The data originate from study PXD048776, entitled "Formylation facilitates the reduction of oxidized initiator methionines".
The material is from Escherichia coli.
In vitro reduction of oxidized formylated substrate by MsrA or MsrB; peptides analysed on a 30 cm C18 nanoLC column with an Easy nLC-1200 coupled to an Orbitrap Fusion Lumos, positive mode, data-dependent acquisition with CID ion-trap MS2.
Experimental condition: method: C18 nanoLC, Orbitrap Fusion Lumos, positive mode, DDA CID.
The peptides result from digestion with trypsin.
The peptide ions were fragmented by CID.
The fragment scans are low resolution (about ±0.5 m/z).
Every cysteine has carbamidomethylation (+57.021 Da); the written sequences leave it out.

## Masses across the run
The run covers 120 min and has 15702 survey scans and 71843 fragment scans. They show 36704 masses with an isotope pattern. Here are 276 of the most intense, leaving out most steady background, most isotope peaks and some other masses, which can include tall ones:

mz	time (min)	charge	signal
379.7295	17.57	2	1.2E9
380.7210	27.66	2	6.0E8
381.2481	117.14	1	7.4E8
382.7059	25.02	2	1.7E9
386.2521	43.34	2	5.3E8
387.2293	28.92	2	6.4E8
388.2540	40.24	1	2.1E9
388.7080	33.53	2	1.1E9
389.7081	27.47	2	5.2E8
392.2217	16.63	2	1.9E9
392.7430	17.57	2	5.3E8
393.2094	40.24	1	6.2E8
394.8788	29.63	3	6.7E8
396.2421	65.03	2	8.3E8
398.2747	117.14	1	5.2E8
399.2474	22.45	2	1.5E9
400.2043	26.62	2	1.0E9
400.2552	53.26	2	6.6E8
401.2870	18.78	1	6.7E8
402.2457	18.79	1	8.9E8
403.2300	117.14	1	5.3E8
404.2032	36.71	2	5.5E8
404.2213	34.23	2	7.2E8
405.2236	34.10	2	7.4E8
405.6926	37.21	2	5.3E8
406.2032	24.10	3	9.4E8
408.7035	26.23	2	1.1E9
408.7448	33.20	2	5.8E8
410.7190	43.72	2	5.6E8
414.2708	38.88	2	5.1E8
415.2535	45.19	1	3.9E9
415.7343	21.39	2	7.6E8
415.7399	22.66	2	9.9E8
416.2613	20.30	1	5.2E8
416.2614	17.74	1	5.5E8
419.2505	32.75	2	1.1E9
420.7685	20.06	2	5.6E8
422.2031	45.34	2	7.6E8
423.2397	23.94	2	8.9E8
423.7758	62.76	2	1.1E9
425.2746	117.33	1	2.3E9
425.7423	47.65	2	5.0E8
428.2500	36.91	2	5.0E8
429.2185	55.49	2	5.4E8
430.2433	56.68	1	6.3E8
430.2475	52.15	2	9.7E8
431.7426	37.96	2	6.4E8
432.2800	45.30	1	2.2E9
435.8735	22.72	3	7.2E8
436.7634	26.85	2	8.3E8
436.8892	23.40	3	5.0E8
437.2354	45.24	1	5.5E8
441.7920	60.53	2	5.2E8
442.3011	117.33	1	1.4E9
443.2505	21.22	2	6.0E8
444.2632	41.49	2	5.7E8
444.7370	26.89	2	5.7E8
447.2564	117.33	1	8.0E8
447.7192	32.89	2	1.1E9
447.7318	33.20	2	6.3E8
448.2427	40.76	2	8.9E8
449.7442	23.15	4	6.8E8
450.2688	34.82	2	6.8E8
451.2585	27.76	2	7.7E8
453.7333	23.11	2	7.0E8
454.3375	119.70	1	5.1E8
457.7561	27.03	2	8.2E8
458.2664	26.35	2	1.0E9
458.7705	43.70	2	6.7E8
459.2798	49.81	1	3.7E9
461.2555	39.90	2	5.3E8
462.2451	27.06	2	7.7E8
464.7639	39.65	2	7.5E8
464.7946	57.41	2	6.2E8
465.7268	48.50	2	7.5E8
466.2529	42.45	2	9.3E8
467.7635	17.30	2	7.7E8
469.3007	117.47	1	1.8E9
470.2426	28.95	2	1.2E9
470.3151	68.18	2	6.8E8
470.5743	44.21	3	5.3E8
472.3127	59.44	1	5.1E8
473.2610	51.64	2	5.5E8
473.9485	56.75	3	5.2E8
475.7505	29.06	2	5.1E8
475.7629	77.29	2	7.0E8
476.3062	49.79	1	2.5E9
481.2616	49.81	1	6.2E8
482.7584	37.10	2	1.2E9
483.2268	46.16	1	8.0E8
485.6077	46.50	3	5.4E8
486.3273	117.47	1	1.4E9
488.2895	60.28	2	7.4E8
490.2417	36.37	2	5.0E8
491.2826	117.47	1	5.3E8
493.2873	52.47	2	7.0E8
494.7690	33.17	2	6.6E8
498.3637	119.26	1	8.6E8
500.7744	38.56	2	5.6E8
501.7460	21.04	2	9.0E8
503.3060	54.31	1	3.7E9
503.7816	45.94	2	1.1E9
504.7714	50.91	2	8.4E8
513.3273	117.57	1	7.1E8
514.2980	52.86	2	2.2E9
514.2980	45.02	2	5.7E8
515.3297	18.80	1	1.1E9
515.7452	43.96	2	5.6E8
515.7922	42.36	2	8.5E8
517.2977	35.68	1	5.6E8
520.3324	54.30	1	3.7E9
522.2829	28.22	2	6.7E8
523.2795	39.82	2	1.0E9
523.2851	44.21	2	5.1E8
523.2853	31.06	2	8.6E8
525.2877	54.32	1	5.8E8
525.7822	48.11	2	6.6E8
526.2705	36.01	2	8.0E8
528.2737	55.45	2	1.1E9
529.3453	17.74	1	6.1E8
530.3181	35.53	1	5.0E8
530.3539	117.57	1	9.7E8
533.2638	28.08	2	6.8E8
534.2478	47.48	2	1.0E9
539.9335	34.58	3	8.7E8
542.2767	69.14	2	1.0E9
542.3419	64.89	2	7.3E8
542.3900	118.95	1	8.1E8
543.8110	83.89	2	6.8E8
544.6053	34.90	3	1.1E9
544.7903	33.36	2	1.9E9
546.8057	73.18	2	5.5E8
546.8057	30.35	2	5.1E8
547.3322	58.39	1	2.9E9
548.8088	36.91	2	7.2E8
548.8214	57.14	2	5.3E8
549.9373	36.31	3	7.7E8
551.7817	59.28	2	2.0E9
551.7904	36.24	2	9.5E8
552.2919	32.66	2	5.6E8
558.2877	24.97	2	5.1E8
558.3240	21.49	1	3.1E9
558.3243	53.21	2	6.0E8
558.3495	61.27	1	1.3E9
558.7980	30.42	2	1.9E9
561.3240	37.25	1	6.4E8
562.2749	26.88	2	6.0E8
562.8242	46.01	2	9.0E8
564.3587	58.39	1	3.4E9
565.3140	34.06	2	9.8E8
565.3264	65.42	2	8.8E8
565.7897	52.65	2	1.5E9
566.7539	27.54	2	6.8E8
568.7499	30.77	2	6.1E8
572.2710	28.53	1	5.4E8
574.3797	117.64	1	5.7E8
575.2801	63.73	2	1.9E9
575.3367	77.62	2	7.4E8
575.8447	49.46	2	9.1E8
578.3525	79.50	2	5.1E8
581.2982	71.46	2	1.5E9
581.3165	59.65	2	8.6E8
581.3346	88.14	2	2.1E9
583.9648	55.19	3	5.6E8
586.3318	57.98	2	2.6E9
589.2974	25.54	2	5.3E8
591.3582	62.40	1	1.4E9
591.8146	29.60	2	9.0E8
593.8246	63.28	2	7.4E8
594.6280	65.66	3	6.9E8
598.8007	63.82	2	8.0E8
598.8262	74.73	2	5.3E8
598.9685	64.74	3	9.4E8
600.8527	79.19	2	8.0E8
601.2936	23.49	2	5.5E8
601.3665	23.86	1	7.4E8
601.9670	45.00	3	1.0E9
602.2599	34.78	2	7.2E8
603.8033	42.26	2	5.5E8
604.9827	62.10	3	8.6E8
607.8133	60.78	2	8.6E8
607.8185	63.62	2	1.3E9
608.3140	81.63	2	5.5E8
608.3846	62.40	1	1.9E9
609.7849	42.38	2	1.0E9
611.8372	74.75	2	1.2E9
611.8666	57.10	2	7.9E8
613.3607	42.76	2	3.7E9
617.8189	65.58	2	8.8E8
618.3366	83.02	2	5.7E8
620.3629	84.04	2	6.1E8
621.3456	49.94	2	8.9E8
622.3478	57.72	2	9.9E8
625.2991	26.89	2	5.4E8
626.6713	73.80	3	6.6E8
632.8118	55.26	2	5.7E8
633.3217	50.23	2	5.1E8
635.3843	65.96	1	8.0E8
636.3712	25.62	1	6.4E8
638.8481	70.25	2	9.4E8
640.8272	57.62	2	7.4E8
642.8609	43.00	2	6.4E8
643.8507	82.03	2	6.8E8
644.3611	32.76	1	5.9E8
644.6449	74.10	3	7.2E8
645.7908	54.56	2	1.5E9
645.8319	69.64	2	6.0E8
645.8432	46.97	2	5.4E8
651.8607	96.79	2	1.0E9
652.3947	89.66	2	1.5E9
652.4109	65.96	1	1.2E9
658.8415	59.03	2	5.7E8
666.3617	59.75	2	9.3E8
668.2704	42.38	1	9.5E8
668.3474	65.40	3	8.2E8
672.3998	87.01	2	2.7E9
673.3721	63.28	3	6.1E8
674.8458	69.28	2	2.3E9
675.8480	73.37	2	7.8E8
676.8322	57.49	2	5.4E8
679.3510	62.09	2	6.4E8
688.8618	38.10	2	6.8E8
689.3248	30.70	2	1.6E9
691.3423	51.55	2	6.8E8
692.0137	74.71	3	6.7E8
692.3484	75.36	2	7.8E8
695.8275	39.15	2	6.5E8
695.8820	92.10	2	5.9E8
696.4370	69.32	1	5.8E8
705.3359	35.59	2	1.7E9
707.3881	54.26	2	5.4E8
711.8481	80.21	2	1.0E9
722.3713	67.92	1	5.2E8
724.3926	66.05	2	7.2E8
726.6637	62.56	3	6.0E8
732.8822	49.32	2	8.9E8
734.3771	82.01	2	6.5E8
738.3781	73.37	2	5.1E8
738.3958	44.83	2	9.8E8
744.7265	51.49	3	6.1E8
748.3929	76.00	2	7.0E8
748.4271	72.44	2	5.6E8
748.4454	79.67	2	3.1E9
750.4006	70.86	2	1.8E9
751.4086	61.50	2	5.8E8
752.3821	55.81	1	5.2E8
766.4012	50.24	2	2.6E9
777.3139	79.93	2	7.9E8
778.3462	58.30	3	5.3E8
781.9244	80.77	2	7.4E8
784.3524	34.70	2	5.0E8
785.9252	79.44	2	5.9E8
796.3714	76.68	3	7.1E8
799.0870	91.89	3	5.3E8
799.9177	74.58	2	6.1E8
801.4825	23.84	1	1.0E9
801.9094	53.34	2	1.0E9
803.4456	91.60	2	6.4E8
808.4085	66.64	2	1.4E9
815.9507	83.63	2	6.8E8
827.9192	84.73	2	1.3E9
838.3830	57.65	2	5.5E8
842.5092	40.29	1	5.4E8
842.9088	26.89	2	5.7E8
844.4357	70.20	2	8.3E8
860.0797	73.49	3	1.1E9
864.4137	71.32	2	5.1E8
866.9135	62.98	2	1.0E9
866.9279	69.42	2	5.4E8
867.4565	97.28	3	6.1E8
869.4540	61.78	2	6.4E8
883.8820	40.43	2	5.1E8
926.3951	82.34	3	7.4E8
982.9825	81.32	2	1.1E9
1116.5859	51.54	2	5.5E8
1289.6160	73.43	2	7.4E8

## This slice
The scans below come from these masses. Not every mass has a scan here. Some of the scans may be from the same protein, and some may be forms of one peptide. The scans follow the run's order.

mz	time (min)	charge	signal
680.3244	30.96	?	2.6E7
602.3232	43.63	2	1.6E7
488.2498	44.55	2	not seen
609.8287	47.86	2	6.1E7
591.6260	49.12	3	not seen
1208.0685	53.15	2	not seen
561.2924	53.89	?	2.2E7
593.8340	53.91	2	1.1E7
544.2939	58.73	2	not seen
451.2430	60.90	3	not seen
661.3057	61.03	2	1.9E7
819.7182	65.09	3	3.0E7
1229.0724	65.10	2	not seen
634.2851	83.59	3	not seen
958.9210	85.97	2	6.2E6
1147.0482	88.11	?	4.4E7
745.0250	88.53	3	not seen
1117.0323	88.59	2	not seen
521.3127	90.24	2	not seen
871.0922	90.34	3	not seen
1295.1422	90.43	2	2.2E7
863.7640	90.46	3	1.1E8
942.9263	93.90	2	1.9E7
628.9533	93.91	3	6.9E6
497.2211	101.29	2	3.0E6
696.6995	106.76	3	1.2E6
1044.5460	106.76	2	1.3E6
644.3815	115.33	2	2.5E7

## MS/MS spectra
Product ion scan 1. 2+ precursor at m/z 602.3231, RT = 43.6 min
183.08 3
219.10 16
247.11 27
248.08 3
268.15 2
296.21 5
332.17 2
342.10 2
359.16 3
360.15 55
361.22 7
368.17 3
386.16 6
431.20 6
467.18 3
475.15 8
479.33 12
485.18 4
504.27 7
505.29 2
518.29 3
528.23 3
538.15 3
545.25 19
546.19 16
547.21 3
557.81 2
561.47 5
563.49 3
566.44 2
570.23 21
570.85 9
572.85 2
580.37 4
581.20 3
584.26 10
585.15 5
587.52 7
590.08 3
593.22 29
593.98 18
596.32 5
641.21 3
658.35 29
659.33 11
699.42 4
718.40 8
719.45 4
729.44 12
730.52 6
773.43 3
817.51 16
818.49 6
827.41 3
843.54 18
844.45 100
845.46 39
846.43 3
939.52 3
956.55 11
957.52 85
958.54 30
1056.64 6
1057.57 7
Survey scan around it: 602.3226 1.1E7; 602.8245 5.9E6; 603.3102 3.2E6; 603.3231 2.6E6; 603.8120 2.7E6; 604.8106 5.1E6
Best match: M(+15.99)VIN(+0.98)ALNANVK
Estimated confidence: 0.65
From: Malate synthase A (aceB, P08997), if the peptide is right
Peak assignments: 844.45 y8 | 957.52 y9 | 360.15 b3 or y3 | 845.46 y8 M+1 | 593.22 precursor-H2O^2 | 658.35 y6 | 247.11 b2 | 545.25 y5 | 219.10 a2 | 729.44 y7 | 479.33 y9^2 | 475.15 b4 | 1057.57 b10 | 431.20 y4 | 1056.64 y10 | 730.52 y7 M+1 | 773.43 b7 | 518.29 a5 | 939.52 y9-H2O | 332.17 a3

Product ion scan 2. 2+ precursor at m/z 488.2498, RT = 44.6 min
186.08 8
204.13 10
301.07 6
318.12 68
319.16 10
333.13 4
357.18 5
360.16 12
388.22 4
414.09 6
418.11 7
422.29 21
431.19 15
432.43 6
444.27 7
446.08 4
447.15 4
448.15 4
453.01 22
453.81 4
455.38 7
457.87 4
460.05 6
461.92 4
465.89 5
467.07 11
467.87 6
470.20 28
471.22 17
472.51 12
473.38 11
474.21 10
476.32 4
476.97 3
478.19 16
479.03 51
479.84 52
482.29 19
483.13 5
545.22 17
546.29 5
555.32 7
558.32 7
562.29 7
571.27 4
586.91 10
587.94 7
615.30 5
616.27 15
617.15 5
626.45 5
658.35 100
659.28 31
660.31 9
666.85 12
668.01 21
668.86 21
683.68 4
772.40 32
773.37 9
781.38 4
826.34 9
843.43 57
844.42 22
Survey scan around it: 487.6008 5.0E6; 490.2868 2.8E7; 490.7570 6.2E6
Best match: M(+15.99)VINALNAN
Estimated confidence: 0.99
From: Malate synthase A (aceB, P08997)
Peak assignments: 658.35 b6 | 318.12 y3 | 843.43 b8 | 479.03 precursor-H2O^2 | 772.40 b7 | 659.28 b6 M+1 | 844.42 b8 M+1 | 545.22 b5 | 431.19 y4 | 616.27 y6 | 360.16 b3 | 204.13 y2 | 826.34 b8-NH3 | 773.37 b7 M+1 | 186.08 y2-H2O | 414.09 y4-NH3 | 301.07 y3-NH3 | 617.15 y6 M+1 | 546.29 b5 M+1

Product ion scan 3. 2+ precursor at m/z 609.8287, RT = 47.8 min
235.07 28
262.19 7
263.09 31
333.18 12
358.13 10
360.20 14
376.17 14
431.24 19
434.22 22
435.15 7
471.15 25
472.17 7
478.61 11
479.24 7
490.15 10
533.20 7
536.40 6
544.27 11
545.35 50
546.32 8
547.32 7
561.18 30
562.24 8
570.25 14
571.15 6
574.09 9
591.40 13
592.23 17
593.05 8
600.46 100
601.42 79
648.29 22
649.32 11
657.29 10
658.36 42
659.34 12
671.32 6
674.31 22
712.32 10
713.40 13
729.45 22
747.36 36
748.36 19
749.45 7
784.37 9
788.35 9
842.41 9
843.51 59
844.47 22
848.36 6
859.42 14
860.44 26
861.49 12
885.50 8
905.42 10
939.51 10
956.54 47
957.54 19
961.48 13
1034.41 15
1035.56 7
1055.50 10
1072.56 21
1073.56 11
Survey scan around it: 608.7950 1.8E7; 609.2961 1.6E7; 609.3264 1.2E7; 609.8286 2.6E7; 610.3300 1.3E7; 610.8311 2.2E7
Best match: M(+31.99)VINALNANVK
Estimated confidence: 0.90
From: Malate synthase A (aceB, P08997)
Peak assignments: 600.46 precursor-H2O^2 | 843.51 y8 | 545.35 y5 | 956.54 y9 | 658.36 y6 | 263.09 b2 | 561.18 b5 | 235.07 a2 | 729.45 y7 | 674.31 b6 | 844.47 y8 M+1 | 1072.56 b10 | 957.54 y9 M+1 | 431.24 y4 | 859.42 b8 | 376.17 b3 | 360.20 y3 | 659.34 y6 M+1 | 544.27 b5-NH3 | 1073.56 b10 M+1 | 1055.50 b10-NH3 or y10 | 657.29 b6-NH3 | 939.51 y9-NH3 | 490.15 b4 | 358.13 b3-H2O | 788.35 b7 | 842.41 b8-NH3 | 562.24 b5 M+1 | 546.32 y5 M+1 | 533.20 a5 | 479.24 y9^2

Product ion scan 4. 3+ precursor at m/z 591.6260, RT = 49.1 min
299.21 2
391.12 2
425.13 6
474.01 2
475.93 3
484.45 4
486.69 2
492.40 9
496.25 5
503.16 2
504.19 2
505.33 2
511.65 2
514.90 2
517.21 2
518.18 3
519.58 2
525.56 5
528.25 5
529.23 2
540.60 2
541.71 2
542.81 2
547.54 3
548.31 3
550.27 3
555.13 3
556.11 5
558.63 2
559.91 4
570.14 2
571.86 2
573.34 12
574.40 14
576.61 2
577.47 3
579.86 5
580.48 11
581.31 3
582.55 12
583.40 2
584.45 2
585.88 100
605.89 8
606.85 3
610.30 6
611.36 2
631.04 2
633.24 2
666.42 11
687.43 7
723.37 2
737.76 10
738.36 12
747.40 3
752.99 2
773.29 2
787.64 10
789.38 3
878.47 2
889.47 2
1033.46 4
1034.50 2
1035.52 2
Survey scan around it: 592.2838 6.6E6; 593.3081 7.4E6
Best match: QAVTM(+31.99)DKPFLNAYSR
Estimated confidence: 0.90
From: Malate synthase A (aceB, P08997)
Peak assignments: 585.88 precursor-H2O^3 | 582.55 b10^2 | 573.34 b10-H2O^2 | 787.64 y13^2 | 737.76 y12^2 | 492.40 y12^3 | 605.89 y10^2 | 687.43 y11^2 | 425.13 y3 | 610.30 y5 | 496.25 y4 | 484.45 y8^2 | 611.36 y5 M+1 | 723.37 y6

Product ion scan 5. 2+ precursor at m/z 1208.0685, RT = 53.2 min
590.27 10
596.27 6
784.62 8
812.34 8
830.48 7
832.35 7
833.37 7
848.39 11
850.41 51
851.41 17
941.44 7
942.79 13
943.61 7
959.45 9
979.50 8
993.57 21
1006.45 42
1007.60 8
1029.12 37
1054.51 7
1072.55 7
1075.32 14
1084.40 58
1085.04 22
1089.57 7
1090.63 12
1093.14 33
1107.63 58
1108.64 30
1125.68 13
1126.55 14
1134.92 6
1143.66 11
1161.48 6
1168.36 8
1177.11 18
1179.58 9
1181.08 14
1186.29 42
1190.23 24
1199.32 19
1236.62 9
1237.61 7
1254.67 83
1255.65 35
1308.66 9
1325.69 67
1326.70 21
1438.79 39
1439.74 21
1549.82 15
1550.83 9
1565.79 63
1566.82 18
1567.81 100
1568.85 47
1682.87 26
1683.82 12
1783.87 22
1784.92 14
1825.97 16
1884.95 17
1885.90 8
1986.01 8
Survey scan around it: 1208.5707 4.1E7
Best match: TEQATTTDELAFTRPYGEQEK
Estimated confidence: 0.99
From: Malate synthase A (aceB, P08997)
Peak assignments: 1567.81 y13 | 1254.67 y10 | 1325.69 y11 | 1565.79 b14 | 1107.63 y9 | 850.41 y7 | 1568.85 y13 M+1 | 1006.45 y8 | 1438.79 y12 | 1029.12 y18^2 | 1255.65 y10 M+1 | 1093.14 y19^2 | 1108.64 y9 M+1 | 1682.87 y14 | 1783.87 y15 | 1439.74 y12 M+1 | 993.57 y17^2 | 1326.70 y11 M+1 | 1199.32 precursor-H2O^2 | 1566.82 b14 M+1 | 1884.95 y16 | 851.41 y7 M+1 | 1825.97 b16 | 1549.82 y13-H2O | 1784.92 y15 M+1 | 1683.82 y14 M+1 | 1090.63 b10 | 848.39 b8 | 590.27 y5 | 1308.66 b12 | 959.45 b9-H2O | 1236.62 y10-H2O | 1885.90 y16 M+1 | 1986.01 y17 | 1007.60 y8 M+1 | 784.62 y13^2 | 1089.57 y9-H2O | 832.35 y7-H2O | 1072.55 b10-H2O | 830.48 b8-H2O | 1161.48 b11

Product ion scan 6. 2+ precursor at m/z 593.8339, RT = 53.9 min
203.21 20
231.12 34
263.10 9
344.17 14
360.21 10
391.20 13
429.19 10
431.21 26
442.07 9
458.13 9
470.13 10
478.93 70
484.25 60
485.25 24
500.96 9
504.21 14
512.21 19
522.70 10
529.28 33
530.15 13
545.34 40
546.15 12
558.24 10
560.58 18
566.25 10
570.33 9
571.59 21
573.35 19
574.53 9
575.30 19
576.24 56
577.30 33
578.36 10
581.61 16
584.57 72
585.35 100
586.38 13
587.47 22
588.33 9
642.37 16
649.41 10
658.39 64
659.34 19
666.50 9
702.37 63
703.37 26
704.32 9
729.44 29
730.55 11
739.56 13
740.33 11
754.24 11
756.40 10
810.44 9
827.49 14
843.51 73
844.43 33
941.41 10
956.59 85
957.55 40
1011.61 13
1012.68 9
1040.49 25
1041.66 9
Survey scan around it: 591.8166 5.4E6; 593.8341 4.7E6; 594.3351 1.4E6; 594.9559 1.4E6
Relative to scan 3, this peptide measures about 31.99 Da lighter. The peaks in common include that scan's y3, y4, y5, y6, y7, y8, y9 and y9^2. Shifted by that mass: scan 3's b2 to 231.12, b3 to 344.17, b4 to 458.13, b5 to 529.28, b6 to 642.37.
Best match: MVINALNANVK
Estimated confidence: 0.99
From: Malate synthase A (aceB, P08997)
Peak assignments: 956.59 y9 | 843.51 y8 | 584.57 precursor-H2O^2 | 478.93 y9^2 | 658.39 y6 | 957.55 y9 M+1 | 545.34 y5 | 231.12 b2 | 844.43 y8 M+1 | 529.28 b5 | 729.44 y7 | 431.21 y4 | 1040.49 b10 | 203.21 a2 | 512.21 b5-NH3 | 659.34 y6 M+1 | 642.37 b6 | 827.49 b8 | 344.17 b3 | 530.15 b5 M+1 | 546.15 y5 M+1 | 730.55 y7 M+1 | 941.41 b9 | 360.21 y3 | 756.40 b7 | 458.13 b4 | 810.44 b8-NH3 | 1041.66 b10 M+1

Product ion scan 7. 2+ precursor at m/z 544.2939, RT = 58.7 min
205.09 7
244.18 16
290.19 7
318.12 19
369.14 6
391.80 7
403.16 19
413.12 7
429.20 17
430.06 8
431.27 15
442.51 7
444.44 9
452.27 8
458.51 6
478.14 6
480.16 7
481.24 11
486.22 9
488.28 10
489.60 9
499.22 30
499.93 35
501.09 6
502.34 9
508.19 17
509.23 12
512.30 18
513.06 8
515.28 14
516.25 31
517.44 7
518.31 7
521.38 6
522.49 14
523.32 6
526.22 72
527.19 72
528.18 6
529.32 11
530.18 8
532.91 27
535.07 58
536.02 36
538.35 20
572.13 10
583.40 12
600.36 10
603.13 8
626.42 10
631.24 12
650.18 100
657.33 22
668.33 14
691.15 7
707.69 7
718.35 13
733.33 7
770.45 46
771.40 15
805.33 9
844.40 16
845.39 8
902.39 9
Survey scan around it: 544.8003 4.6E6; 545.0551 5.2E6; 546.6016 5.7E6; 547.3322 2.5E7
Best match: M(+15.99)GLLDIGQPK
Estimated confidence: 0.99
From: NADPH-dependent curcumin reductase (curA, P76113)
Peak assignments: 535.07 precursor-H2O^2 | 770.45 y7 | 657.33 y6 | 318.12 b3 | 403.16 a4 | 429.20 y4 | 244.18 y2 | 844.40 b8 | 431.27 b4 | 771.40 y7 M+1 | 845.39 b8 M+1 | 205.09 b2 | 290.19 a3 | 413.12 b4-H2O

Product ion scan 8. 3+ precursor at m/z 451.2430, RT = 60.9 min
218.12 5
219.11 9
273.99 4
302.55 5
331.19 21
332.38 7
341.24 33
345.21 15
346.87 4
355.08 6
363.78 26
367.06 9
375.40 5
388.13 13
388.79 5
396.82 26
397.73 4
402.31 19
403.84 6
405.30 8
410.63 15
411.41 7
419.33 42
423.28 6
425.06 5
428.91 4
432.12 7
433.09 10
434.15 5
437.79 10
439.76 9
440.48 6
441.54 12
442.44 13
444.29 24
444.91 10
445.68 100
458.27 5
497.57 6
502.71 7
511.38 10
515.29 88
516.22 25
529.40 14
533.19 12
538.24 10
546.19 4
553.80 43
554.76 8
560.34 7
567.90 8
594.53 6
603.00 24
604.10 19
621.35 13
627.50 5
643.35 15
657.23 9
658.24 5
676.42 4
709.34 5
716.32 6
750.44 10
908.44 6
Best match: FFHNYQALLAK
Estimated confidence: 0.99
From: Malate synthase A (aceB, P08997)
Peak assignments: 515.29 y5 | 419.33 b6^2 | 516.22 y5 M+1 | 444.29 y4 | 603.00 y10^2 | 331.19 y3 | 402.31 y10^3 | 643.35 y6 | 529.40 y9^2 | 511.38 b8^2 | 567.90 b9^2 | 432.12 b3 | 908.44 b7 | 355.08 b5^2 | 403.84 y7^2 | 218.12 y2 | 709.34 b5 | 546.19 b4

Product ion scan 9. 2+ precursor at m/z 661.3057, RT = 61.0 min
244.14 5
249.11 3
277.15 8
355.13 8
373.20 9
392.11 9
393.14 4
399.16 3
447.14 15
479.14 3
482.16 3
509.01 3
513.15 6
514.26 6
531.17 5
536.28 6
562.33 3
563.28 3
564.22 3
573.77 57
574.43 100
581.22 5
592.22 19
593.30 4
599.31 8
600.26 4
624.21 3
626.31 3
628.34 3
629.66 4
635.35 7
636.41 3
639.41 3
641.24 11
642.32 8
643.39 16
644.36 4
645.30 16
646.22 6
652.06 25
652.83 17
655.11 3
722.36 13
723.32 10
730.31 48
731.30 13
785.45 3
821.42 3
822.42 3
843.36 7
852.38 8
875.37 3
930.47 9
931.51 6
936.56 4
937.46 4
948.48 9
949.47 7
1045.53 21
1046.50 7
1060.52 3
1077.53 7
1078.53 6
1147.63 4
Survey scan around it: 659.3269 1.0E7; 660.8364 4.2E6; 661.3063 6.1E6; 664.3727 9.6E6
Best match: FEDSLAPDWNK
Estimated confidence: 0.99
From: Malate synthase A (aceB, P08997)
Peak assignments: 730.31 y6 | 652.06 precursor-H2O^2 | 1045.53 y9 | 592.22 b5 | 645.30 b6-H2O | 447.14 y3 | 731.30 y6 M+1 | 641.24 y5-H2O | 392.11 b3 | 930.47 y8 | 277.15 b2 | 1046.50 y9 M+1 | 843.36 y7 | 646.22 b6-H2O M+1 | 931.51 y8 M+1 | 244.14 y2-NH3 | 593.30 b5 M+1 | 564.22 a5 | 562.33 y4 | 875.37 b8 | 249.11 a2 | 479.14 b4

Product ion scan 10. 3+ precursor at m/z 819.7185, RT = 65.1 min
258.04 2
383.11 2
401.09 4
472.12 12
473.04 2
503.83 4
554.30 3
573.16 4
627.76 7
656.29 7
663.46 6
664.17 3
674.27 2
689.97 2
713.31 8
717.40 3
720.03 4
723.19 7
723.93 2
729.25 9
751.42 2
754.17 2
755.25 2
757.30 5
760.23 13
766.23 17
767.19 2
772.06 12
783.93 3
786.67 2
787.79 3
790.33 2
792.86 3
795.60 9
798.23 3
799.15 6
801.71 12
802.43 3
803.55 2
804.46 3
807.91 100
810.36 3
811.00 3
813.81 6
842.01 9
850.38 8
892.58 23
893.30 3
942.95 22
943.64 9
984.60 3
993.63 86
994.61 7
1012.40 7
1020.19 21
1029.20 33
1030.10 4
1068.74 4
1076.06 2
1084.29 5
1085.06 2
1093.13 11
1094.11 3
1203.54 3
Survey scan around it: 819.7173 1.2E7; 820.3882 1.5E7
Relative to scan 5, the neutral mass is about 42.01 Da heavier. The peaks in common include scan 5's y7, y17^2, y18^2 and y19^2. Shifted by that mass: scan 5's b11 to 1203.54.
Best match: (+42.01)-TEQATTTDELAFTRPYGEQEK
Estimated confidence: 0.99
From: Malate synthase A (aceB, P08997)
Peak assignments: 993.63 y17^2 | 1029.20 y18^2 | 892.58 y15^2 | 942.95 y16^2 | 1020.19 y18-H2O^2 | 766.23 y20-H2O^3 | 472.12 b4 | 772.06 y20^3 | 1093.13 y19^2 | 795.60 b14-H2O^2 | 729.25 y19^3 | 842.01 y14^2 | 850.38 y7 | 627.76 y10^2 | 656.29 b6-H2O | 663.46 y11^2 | 757.30 b7-H2O | 720.03 y12^2 | 401.09 b3 | 1203.54 b11 | 804.46 b14^2 | 383.11 b3-H2O | 473.04 b4 M+1 | 674.27 b6

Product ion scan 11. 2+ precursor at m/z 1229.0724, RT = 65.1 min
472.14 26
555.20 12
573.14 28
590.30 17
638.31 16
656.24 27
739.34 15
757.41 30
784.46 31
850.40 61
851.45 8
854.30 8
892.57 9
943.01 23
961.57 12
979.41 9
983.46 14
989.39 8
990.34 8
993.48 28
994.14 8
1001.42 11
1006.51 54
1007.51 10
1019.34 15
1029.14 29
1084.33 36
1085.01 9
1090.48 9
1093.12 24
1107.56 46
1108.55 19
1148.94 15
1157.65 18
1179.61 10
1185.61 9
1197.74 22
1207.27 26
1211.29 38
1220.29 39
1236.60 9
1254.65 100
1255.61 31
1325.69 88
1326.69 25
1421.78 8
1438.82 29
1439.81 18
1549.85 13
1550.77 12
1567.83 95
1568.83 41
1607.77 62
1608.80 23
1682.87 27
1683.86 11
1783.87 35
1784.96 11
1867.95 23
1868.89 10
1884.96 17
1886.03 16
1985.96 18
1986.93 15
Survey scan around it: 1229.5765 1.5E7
The same neutral mass as scan 10, at another charge and at about the same time. Recurring here: scan 10's b4, y7, y15^2, y16^2, y17^2, y18^2 and y19^2.
Best match: (+42.01)-TEQATTTDELAFTRPYGEQEK
Estimated confidence: 0.99
From: Malate synthase A (aceB, P08997)
Peak assignments: 1254.65 y10 | 1567.83 y13 | 1325.69 y11 | 1607.77 b14 | 850.40 y7 | 1006.51 y8 | 1107.56 y9 | 1568.83 y13 M+1 | 1220.29 precursor-H2O^2 | 1783.87 y15 | 1255.61 y10 M+1 | 784.46 y13^2 | 757.41 b7-H2O | 1438.82 y12 | 1029.14 y18^2 | 993.48 y17^2 | 573.14 b5 | 656.24 b6-H2O | 1682.87 y14 | 472.14 b4 | 1326.69 y11 M+1 | 1093.12 y19^2 | 1608.80 b14 M+1 | 943.01 y16^2 | 1867.95 b16 | 1108.55 y9 M+1 | 1439.81 y12 M+1 | 1985.96 y17 | 1157.65 y20^2 | 590.30 y5 | 1884.96 y16 | 1886.03 y16 M+1 | 1019.34 b9 | 1986.93 y17 M+1 | 1549.85 y13-H2O | 555.20 b5-H2O | 1001.42 b9-H2O | 1683.86 y14 M+1 | 1784.96 y15 M+1 | 1868.89 b16 M+1 | 1007.51 y8 M+1 | 892.57 y15^2 | 1185.61 b11-H2O | 1236.60 y10-H2O | 1090.48 y9-NH3 | 989.39 y8-NH3 | 851.45 y7 M+1 | 1421.78 y12-NH3

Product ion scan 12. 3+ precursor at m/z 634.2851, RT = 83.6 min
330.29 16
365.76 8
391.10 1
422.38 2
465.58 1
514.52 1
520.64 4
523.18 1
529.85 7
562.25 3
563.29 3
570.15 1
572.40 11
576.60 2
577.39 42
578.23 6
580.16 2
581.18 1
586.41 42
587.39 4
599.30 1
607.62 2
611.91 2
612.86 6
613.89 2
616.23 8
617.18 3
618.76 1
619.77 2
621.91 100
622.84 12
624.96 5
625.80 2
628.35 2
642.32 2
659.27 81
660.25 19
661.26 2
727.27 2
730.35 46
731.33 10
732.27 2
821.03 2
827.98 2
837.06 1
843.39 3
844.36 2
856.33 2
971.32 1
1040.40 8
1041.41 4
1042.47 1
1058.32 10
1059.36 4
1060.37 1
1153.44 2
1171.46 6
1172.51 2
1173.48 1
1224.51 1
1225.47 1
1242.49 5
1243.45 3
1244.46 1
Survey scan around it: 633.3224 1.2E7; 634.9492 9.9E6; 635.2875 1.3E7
Against scan 9, this peptide measures about 579.24 Da heavier. The peaks in common include that scan's y6 and y7. Moved by the same mass: that scan's b3 to 971.32 (b8 here), b4 to 1058.32 (b9 here), b5 to 1171.46 (b10 here).
Best match: VFM(+15.99)ADFEDSLAPDWNK
Estimated confidence: 0.99
From: Malate synthase A (aceB, P08997)
Peak assignments: 621.91 b11^2 | 659.27 y5 | 730.35 y6 | 586.41 b10^2 | 577.39 b10-H2O^2 | 660.25 y5 M+1 | 330.29 y5^2 | 731.33 y6 M+1 | 1058.32 b9 | 1040.40 b9-H2O | 365.76 y6^2 | 529.85 b9^2 | 1171.46 b10 | 612.86 b11-H2O^2 | 1242.49 b11 | 1059.36 b9 M+1 | 1041.41 b9-H2O M+1 | 520.64 b9-H2O^2 | 1243.45 b11 M+1 | 843.39 y7 | 580.16 b5 | 1172.51 b10 M+1 | 642.32 y5-NH3 | 827.98 y14^2 | 1153.44 b10-H2O | 971.32 b8 | 581.18 b5 M+1

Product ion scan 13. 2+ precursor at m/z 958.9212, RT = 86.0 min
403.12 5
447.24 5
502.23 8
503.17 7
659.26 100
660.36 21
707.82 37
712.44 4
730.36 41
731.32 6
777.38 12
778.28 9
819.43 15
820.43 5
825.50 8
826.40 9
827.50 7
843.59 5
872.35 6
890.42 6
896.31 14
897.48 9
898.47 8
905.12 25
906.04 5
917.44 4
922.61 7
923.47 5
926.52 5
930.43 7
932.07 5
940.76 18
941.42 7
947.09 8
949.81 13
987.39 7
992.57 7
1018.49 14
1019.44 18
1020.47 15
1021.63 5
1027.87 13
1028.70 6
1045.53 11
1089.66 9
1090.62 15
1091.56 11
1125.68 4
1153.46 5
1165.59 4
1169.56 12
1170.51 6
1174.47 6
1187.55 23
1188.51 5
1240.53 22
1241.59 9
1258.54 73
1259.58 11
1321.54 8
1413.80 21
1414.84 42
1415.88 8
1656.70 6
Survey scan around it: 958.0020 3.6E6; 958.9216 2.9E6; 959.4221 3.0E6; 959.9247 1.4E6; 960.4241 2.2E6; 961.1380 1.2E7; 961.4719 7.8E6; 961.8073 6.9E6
Relative to scan 12, this peptide measures about 15.99 Da heavier. Shared peaks include scan 12's y5, y6 and y7. Shifted by that mass: scan 12's b8 to 987.39, b10 to 1187.55, b11 to 1258.54.
Best match: VFM(+31.99)ADFEDSLAPDWNK
Estimated confidence: 0.75
From: Malate synthase A (aceB, P08997), if the peptide is right
Peak assignments: 659.26 y5 | 1258.54 b11 | 730.36 y6 | 1187.55 b10 | 1240.53 b11-H2O | 660.36 y5 M+1 | 949.81 precursor-H2O^2 | 1169.56 b10-H2O | 1259.58 b11 M+1 | 1045.53 y9 | 826.40 y7-NH3 | 1241.59 b11-H2O M+1 | 825.50 y7-H2O | 1321.54 y11 | 930.43 y8 | 987.39 b8 | 731.32 y6 M+1 | 1174.47 y10 | 1656.70 b14 | 872.35 b7 | 843.59 y7 | 447.24 y3 | 1188.51 b10 M+1 | 712.44 y6-H2O

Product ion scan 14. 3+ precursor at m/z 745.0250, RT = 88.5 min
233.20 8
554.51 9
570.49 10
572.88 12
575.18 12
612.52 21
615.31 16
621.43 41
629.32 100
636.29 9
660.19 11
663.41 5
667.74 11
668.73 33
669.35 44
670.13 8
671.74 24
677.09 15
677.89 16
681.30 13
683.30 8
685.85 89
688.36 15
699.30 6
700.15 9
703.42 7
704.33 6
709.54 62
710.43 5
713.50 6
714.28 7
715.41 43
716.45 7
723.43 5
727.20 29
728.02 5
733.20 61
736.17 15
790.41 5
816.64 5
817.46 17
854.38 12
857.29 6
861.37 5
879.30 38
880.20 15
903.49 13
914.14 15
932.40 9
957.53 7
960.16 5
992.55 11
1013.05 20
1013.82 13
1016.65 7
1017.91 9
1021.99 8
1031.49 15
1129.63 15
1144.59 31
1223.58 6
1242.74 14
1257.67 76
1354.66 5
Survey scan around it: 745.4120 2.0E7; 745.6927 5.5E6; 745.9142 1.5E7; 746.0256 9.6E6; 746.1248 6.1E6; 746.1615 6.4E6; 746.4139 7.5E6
Best match: IQQQQDIDNGTLPDFISETA
Estimated confidence: 0.60
From: Malate synthase A (aceB, P08997), if the peptide is right
Peak assignments: 621.43 b11^2 | 879.30 y8 | 668.73 b12-H2O^2 | 612.52 b11-H2O^2 | 1013.05 b18-H2O^2 | 677.89 b12^2 | 914.14 b16^2 | 880.20 y8 M+1 | 854.38 b7 | 992.55 y9 | 1021.99 b18^2 | 957.53 b17^2 | 857.29 b15^2 | 1223.58 b11-H2O | 861.37 y8-H2O | 723.43 b6-H2O | 1354.66 b12

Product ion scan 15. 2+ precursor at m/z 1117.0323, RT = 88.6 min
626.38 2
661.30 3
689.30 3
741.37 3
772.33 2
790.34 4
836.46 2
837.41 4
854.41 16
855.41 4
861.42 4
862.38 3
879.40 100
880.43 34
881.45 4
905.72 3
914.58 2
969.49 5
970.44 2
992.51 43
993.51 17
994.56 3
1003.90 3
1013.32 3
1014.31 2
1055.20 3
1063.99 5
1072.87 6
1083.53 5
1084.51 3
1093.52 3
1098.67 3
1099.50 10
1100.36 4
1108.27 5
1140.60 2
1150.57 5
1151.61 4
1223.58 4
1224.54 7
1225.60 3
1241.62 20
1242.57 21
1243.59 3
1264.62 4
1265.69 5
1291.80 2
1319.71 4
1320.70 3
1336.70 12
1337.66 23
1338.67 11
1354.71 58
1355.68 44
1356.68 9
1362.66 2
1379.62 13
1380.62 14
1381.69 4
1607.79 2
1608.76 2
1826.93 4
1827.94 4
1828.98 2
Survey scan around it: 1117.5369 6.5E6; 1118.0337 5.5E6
Best match: IQQQQDIDNGTLPDFISETA
Estimated confidence: 0.90
From: Malate synthase A (aceB, P08997)
Peak assignments: 879.40 y8 | 1354.71 b12 | 1355.68 b12 M+1 | 992.51 y9 | 880.43 y8 M+1 | 1337.66 b12-NH3 | 1241.62 b11 | 993.51 y9 M+1 | 854.41 b7 | 1379.62 y13 | 1336.70 b12-H2O | 1338.67 b12-NH3 M+1 | 1224.54 b11-NH3 | 969.49 b8 | 1150.57 y11 | 1083.53 b9 | 1826.93 b16 | 1223.58 b11-H2O | 861.42 y8-H2O | 837.41 b7-NH3 | 855.41 b7 M+1 | 1264.62 y12 | 1827.94 b16 M+1 | 1151.61 y11 M+1 | 1093.52 y10 | 1084.51 b9 M+1 | 741.37 b6 | 1225.60 b11-NH3 M+1 | 1362.66 y13-NH3 | 626.38 b5 | 1607.79 y15 | 1140.60 b10 | 970.44 b8 M+1 | 836.46 b7-H2O | 1608.76 y15 M+1

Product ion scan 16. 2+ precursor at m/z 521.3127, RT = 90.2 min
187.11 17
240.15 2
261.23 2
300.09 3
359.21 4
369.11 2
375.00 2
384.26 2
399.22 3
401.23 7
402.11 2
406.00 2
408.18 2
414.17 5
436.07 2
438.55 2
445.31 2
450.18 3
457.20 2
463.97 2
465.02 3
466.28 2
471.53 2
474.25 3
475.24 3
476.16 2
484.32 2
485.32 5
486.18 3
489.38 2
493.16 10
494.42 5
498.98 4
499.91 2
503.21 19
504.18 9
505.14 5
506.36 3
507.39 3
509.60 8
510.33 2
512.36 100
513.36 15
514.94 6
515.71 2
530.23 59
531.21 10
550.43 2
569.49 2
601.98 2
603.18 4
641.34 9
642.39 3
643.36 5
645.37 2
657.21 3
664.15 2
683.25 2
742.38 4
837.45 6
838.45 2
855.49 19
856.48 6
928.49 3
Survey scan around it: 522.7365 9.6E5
Best match: ATLLIETLPA
Estimated confidence: 0.99
From: Malate synthase A (aceB, P08997)
Peak assignments: 530.23 y5 | 855.49 b8 | 187.11 y2 | 531.21 y5 M+1 | 641.34 b6 | 401.23 y4 | 837.45 b8-H2O | 856.48 b8 M+1 | 643.36 y6 | 742.38 b7 | 399.22 b4 | 300.09 y3 | 642.39 b6 M+1 | 838.45 b8-H2O M+1 | 484.32 a5 | 402.11 y4 M+1

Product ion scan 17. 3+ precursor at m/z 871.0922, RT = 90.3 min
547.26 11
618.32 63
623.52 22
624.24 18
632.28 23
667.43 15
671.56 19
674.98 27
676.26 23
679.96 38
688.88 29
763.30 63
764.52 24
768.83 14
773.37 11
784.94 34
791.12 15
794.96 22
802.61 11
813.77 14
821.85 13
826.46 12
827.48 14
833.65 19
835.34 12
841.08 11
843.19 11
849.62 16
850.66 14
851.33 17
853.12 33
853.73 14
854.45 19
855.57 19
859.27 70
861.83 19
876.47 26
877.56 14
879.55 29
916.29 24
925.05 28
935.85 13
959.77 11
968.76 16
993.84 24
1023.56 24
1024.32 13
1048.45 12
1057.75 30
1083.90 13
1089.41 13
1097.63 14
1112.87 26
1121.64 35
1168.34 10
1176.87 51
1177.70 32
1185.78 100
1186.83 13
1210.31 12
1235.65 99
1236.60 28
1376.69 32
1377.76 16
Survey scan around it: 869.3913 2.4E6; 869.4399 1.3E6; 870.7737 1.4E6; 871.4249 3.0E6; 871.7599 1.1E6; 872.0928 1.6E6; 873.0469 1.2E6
Best match: unknown

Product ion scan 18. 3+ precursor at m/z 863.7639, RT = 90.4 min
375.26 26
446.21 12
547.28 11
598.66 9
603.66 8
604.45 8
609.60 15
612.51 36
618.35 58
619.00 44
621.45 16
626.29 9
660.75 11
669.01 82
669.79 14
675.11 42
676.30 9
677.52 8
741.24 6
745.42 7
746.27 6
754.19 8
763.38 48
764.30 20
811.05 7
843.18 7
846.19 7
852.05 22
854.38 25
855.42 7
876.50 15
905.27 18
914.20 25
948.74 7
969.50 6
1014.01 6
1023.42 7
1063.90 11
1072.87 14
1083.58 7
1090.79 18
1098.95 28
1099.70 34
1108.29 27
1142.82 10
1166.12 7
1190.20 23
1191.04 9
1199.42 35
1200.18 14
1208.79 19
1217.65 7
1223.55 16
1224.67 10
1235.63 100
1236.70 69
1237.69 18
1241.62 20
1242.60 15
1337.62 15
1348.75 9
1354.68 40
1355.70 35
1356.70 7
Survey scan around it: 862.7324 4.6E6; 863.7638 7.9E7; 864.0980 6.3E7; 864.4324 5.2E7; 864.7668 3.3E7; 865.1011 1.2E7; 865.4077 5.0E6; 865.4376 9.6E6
Compared with scan 15, this peptide measures about 356.22 Da heavier. The peaks in common include that scan's b5, b6, b7, b8, b9, b11 and b12. Shifted by that mass: that scan's y8 to 1235.63 (y11 here), y9 to 1348.75 (y12 here).
Best match: IQQQQDIDNGTLPDFISETASIR
Estimated confidence: 0.99
From: Malate synthase A (aceB, P08997)
Peak assignments: 1235.63 y11 | 669.01 b12-H2O^2 | 1236.70 y11 M+1 | 618.35 y11^2 | 763.38 y7 | 675.11 y12^2 | 1354.68 b12 | 612.51 b11-H2O^2 | 1199.42 b22-H2O^2 | 1355.70 b12 M+1 | 1108.29 b20^2 | 375.26 y3 | 854.38 b7 | 914.20 b16^2 | 764.30 y7 M+1 | 1241.62 b11 | 621.45 b11^2 | 1223.55 b11-H2O | 1337.62 b12-NH3 | 1242.60 b11 M+1 | 876.50 y8 | 1072.87 b19^2 | 446.21 y4 | 547.28 y5 | 1224.67 b11-H2O M+1 | 1348.75 y12 | 626.29 b5 | 754.19 y14^2 | 1217.65 y11-H2O | 811.05 y15^2 | 1083.58 b9 | 1023.42 y9 | 855.42 b7 M+1 | 741.24 b6 | 969.50 b8

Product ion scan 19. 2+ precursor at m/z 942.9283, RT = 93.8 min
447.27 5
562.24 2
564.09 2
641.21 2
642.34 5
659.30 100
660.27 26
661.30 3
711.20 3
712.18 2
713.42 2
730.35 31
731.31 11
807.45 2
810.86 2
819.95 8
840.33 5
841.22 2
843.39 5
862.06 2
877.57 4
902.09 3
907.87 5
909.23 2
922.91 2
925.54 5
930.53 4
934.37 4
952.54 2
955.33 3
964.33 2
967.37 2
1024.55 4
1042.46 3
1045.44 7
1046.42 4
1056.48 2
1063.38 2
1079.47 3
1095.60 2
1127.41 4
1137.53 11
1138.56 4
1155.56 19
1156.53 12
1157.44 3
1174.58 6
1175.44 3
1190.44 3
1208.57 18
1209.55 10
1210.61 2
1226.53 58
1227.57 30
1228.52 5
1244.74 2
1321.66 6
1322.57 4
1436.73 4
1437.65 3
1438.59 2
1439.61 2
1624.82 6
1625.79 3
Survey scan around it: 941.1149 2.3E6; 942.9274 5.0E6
Relative to scan 12, this peptide measures about 15.99 Da lighter. The peaks in common include scan 12's y5, y6 and y7. Moved by the same mass, divided by the ion's charge: that scan's b8 to 955.33, b9 to 1042.46, b10 to 1155.56, b11 to 1226.53, y14^2 to 819.95.
Best match: VFMADFEDSLAPDWNK
Estimated confidence: 0.99
From: Malate synthase A (aceB, P08997)
Peak assignments: 659.30 y5 | 1226.53 b11 | 730.35 y6 | 1227.57 b11 M+1 | 660.27 y5 M+1 | 1155.56 b10 | 1208.57 b11-H2O | 1137.53 b10-H2O | 731.31 y6 M+1 | 1209.55 b11-H2O M+1 | 819.95 y14^2 | 1045.44 y9 | 1624.82 b14 | 1174.58 y10 | 1321.66 y11 | 447.27 y3 | 642.34 y5-NH3 | 843.39 y7 | 840.33 b7 | 930.53 y8 | 1436.73 y12 | 1322.57 y11 M+1 | 1138.56 b10-H2O M+1 | 1024.55 b9-H2O | 1046.42 y9 M+1 | 1437.65 y12 M+1 | 1625.79 b14 M+1 | 711.20 b6 | 1175.44 y10 M+1 | 1042.46 b9 | 955.33 b8 | 841.22 b7 M+1 | 562.24 y4 | 1438.59 b13 | 1439.61 b13 M+1

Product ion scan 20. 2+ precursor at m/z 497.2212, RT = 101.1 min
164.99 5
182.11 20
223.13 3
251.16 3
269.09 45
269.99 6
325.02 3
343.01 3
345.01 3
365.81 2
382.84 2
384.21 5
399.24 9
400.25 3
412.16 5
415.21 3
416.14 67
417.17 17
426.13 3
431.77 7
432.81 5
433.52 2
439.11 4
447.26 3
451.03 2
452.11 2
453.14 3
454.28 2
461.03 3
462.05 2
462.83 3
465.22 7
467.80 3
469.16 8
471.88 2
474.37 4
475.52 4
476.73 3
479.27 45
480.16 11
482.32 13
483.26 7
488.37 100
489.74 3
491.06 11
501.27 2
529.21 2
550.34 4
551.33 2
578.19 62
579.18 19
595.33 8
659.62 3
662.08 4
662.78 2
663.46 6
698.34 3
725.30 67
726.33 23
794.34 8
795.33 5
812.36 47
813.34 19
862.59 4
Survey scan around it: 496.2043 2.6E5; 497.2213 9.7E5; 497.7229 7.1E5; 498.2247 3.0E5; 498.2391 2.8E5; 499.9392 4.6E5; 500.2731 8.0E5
Best match: WDYIFSY
Estimated confidence: 0.95
From: Malate synthase A (aceB, P08997)
Peak assignments: 488.37 precursor-H2O^2 | 416.14 y3 | 725.30 b5 | 578.19 b4 | 812.36 b6 | 269.09 y2 | 726.33 b5 M+1 | 182.11 y1 | 579.18 b4 M+1 | 813.34 b6 M+1 | 417.17 y3 M+1 | 794.34 b6-H2O | 465.22 b3 | 251.16 y2-H2O | 529.21 y4

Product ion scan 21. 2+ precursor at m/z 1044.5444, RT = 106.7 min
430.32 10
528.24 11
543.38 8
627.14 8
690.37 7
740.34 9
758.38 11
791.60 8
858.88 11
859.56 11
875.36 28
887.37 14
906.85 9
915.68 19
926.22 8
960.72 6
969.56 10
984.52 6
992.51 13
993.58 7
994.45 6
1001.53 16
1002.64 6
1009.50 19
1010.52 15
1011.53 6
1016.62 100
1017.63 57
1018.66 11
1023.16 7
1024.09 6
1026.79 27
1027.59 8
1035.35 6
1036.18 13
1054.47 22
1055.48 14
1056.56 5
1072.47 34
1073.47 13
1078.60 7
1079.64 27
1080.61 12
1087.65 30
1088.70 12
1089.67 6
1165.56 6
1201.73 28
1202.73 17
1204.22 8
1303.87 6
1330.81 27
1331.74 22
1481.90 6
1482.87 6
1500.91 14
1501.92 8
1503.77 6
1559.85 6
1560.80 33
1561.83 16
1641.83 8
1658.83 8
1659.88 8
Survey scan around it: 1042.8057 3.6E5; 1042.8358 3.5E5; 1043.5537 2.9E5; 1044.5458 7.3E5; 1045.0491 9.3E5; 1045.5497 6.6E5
Best match: EEITDGLENAPQTFIGLLK
Estimated confidence: 0.99
From: NADPH-dependent curcumin reductase (curA, P76113)
Peak assignments: 1016.62 y9 | 1017.63 y9 M+1 | 1072.47 b10 | 1087.65 y10 | 1201.73 y11 | 1330.81 y12 | 1331.74 y12 M+1 | 1054.47 b10-H2O | 915.68 y17^2 | 1202.73 y11 M+1 | 1001.53 b9 | 1500.91 y14 | 887.37 b8 | 1073.47 b10 M+1 | 1088.70 y10 M+1 | 758.38 b7 | 430.32 y4 | 740.34 b7-H2O | 791.60 y7 | 1501.92 y14 M+1 | 1641.83 b15-NH3 | 1659.88 b15 M+1 | 1658.83 b15 | 543.38 y5 | 690.37 y6 | 1002.64 b9 M+1 | 984.52 b9-NH3

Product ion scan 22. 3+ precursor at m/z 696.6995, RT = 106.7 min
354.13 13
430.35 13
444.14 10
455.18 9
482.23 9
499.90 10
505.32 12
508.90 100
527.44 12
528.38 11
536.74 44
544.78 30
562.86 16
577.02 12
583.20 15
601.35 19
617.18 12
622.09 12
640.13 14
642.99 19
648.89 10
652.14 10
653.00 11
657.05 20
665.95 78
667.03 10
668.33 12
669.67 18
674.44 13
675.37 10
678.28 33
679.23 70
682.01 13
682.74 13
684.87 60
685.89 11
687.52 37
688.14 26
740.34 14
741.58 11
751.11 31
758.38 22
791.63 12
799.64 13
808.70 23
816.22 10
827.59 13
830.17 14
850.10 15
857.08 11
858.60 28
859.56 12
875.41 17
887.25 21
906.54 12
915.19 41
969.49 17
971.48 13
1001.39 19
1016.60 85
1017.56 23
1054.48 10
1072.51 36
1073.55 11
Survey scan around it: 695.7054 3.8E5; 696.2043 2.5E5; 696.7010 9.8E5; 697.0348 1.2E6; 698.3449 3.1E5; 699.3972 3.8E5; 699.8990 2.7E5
Same neutral mass as scan 21, at another charge and at about the same time. Recurring here: that scan's b7, b9, b10, y4, y7 and y9.
Best match: EEITDGLENAPQTFIGLLK
Estimated confidence: 0.99
From: NADPH-dependent curcumin reductase (curA, P76113)
Peak assignments: 508.90 y9^2 | 1016.60 y9 | 665.95 y12^2 | 536.74 b10^2 | 915.19 b17^2 | 1072.51 b10 | 751.11 y14^2 | 544.78 y10^2 | 858.60 b16^2 | 1017.56 y9 M+1 | 808.70 y15^2 | 758.38 b7 | 601.35 y11^2 | 1001.39 b9 | 830.17 b15^2 | 740.34 b7-H2O | 430.35 y4 | 354.13 b3-H2O | 791.63 y7 | 1073.55 b10 M+1 | 1054.48 b10-H2O | 455.18 b4-H2O

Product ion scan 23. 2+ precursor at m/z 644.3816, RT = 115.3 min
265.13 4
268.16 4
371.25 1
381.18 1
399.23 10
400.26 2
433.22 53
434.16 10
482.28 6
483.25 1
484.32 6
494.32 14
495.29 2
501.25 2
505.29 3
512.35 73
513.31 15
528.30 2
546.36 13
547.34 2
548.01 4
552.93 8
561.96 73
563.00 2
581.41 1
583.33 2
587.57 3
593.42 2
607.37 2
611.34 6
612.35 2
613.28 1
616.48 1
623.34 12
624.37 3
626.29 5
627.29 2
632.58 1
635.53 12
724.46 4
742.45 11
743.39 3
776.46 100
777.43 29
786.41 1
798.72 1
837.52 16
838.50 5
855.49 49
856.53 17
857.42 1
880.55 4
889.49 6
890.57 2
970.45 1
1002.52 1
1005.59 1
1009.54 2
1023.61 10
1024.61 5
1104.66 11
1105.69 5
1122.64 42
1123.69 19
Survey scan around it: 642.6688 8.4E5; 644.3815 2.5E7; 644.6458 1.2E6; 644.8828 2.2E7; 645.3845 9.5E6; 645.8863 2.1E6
Against scan 16, the neutral mass is about 246.14 Da heavier. Shared peaks include scan 16's b4, b7 and b8. Moved by the same mass: scan 16's y2 to 433.22 (y4 here), y3 to 546.36 (y5 here), y5 to 776.46 (y7 here), y6 to 889.49 (y8 here).
Best match: ATLLIETLPAVF
Estimated confidence: 0.99
From: Malate synthase A (aceB, P08997)
Peak assignments: 776.46 y7 | 512.35 b5 | 433.22 y4 | 855.49 b8 | 1122.64 b11 | 777.43 y7 M+1 | 1123.69 b11 M+1 | 856.53 b8 M+1 | 837.52 b8-H2O | 513.31 b5 M+1 | 494.32 b5-H2O | 546.36 y5 | 635.53 precursor-H2O^2 | 623.34 b6-H2O | 1104.66 b11-H2O | 742.45 b7 | 399.23 b4 | 434.16 y4 M+1 | 1023.61 b10 | 889.49 y8 | 484.32 a5 | 1024.61 b10 M+1 | 724.46 b7-H2O | 268.16 b3-H2O | 265.13 y2 | 743.39 b7 M+1 | 547.34 y5 M+1 | 400.26 b4 M+1 | 890.57 y8 M+1

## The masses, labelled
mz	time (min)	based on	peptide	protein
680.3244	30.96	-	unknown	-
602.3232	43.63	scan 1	M(+15.99)VIN(+0.98)ALNANVK (uncertain)	aceB, if the peptide is right
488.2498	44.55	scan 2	M(+15.99)VINALNAN	aceB
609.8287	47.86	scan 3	M(+31.99)VINALNANVK	aceB
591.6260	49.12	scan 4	QAVTM(+31.99)DKPFLNAYSR	aceB
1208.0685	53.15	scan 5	TEQATTTDELAFTRPYGEQEK	aceB
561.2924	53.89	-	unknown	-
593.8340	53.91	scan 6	MVINALNANVK	aceB
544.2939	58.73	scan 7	M(+15.99)GLLDIGQPK	curA
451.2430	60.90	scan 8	FFHNYQALLAK	aceB
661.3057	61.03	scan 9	FEDSLAPDWNK	aceB
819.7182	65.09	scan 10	(+42.01)-TEQATTTDELAFTRPYGEQEK	aceB
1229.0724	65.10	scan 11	(+42.01)-TEQATTTDELAFTRPYGEQEK	aceB
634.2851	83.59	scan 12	VFM(+15.99)ADFEDSLAPDWNK	aceB
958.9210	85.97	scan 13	VFM(+31.99)ADFEDSLAPDWNK (uncertain)	aceB, if the peptide is right
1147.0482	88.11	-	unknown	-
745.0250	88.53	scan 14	IQQQQDIDNGTLPDFISETA (uncertain)	aceB, if the peptide is right
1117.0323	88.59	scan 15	IQQQQDIDNGTLPDFISETA	aceB
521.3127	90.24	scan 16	ATLLIETLPA	aceB
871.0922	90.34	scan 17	unknown	-
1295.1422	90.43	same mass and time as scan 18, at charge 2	IQQQQDIDNGTLPDFISETASIR	aceB
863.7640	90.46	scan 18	IQQQQDIDNGTLPDFISETASIR	aceB
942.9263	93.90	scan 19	VFMADFEDSLAPDWNK	aceB
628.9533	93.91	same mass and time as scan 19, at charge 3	VFMADFEDSLAPDWNK	aceB
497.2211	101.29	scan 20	WDYIFSY	aceB
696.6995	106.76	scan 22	EEITDGLENAPQTFIGLLK	curA
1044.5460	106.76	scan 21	EEITDGLENAPQTFIGLLK	curA
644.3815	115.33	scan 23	ATLLIETLPAVF	aceB

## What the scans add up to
- Scans 2, 3, 4, 5, 6, 8, 9, 10, 11, 12, 15, 16, 18, 19, 20 and 23: 12 peptides of Malate synthase A (aceB, P08997). These scans cover residues 2-22, 52-74, 102-128, 195-205, 245-256, 277-283 and 299-313 of its 533 residues. Scans 1, 13 and 14 may belong here too.
- Scans 7, 21 and 22: 2 peptides of NADPH-dependent curcumin reductase (curA, P76113). These scans cover residues 139-148 and 312-330 of its 345 residues.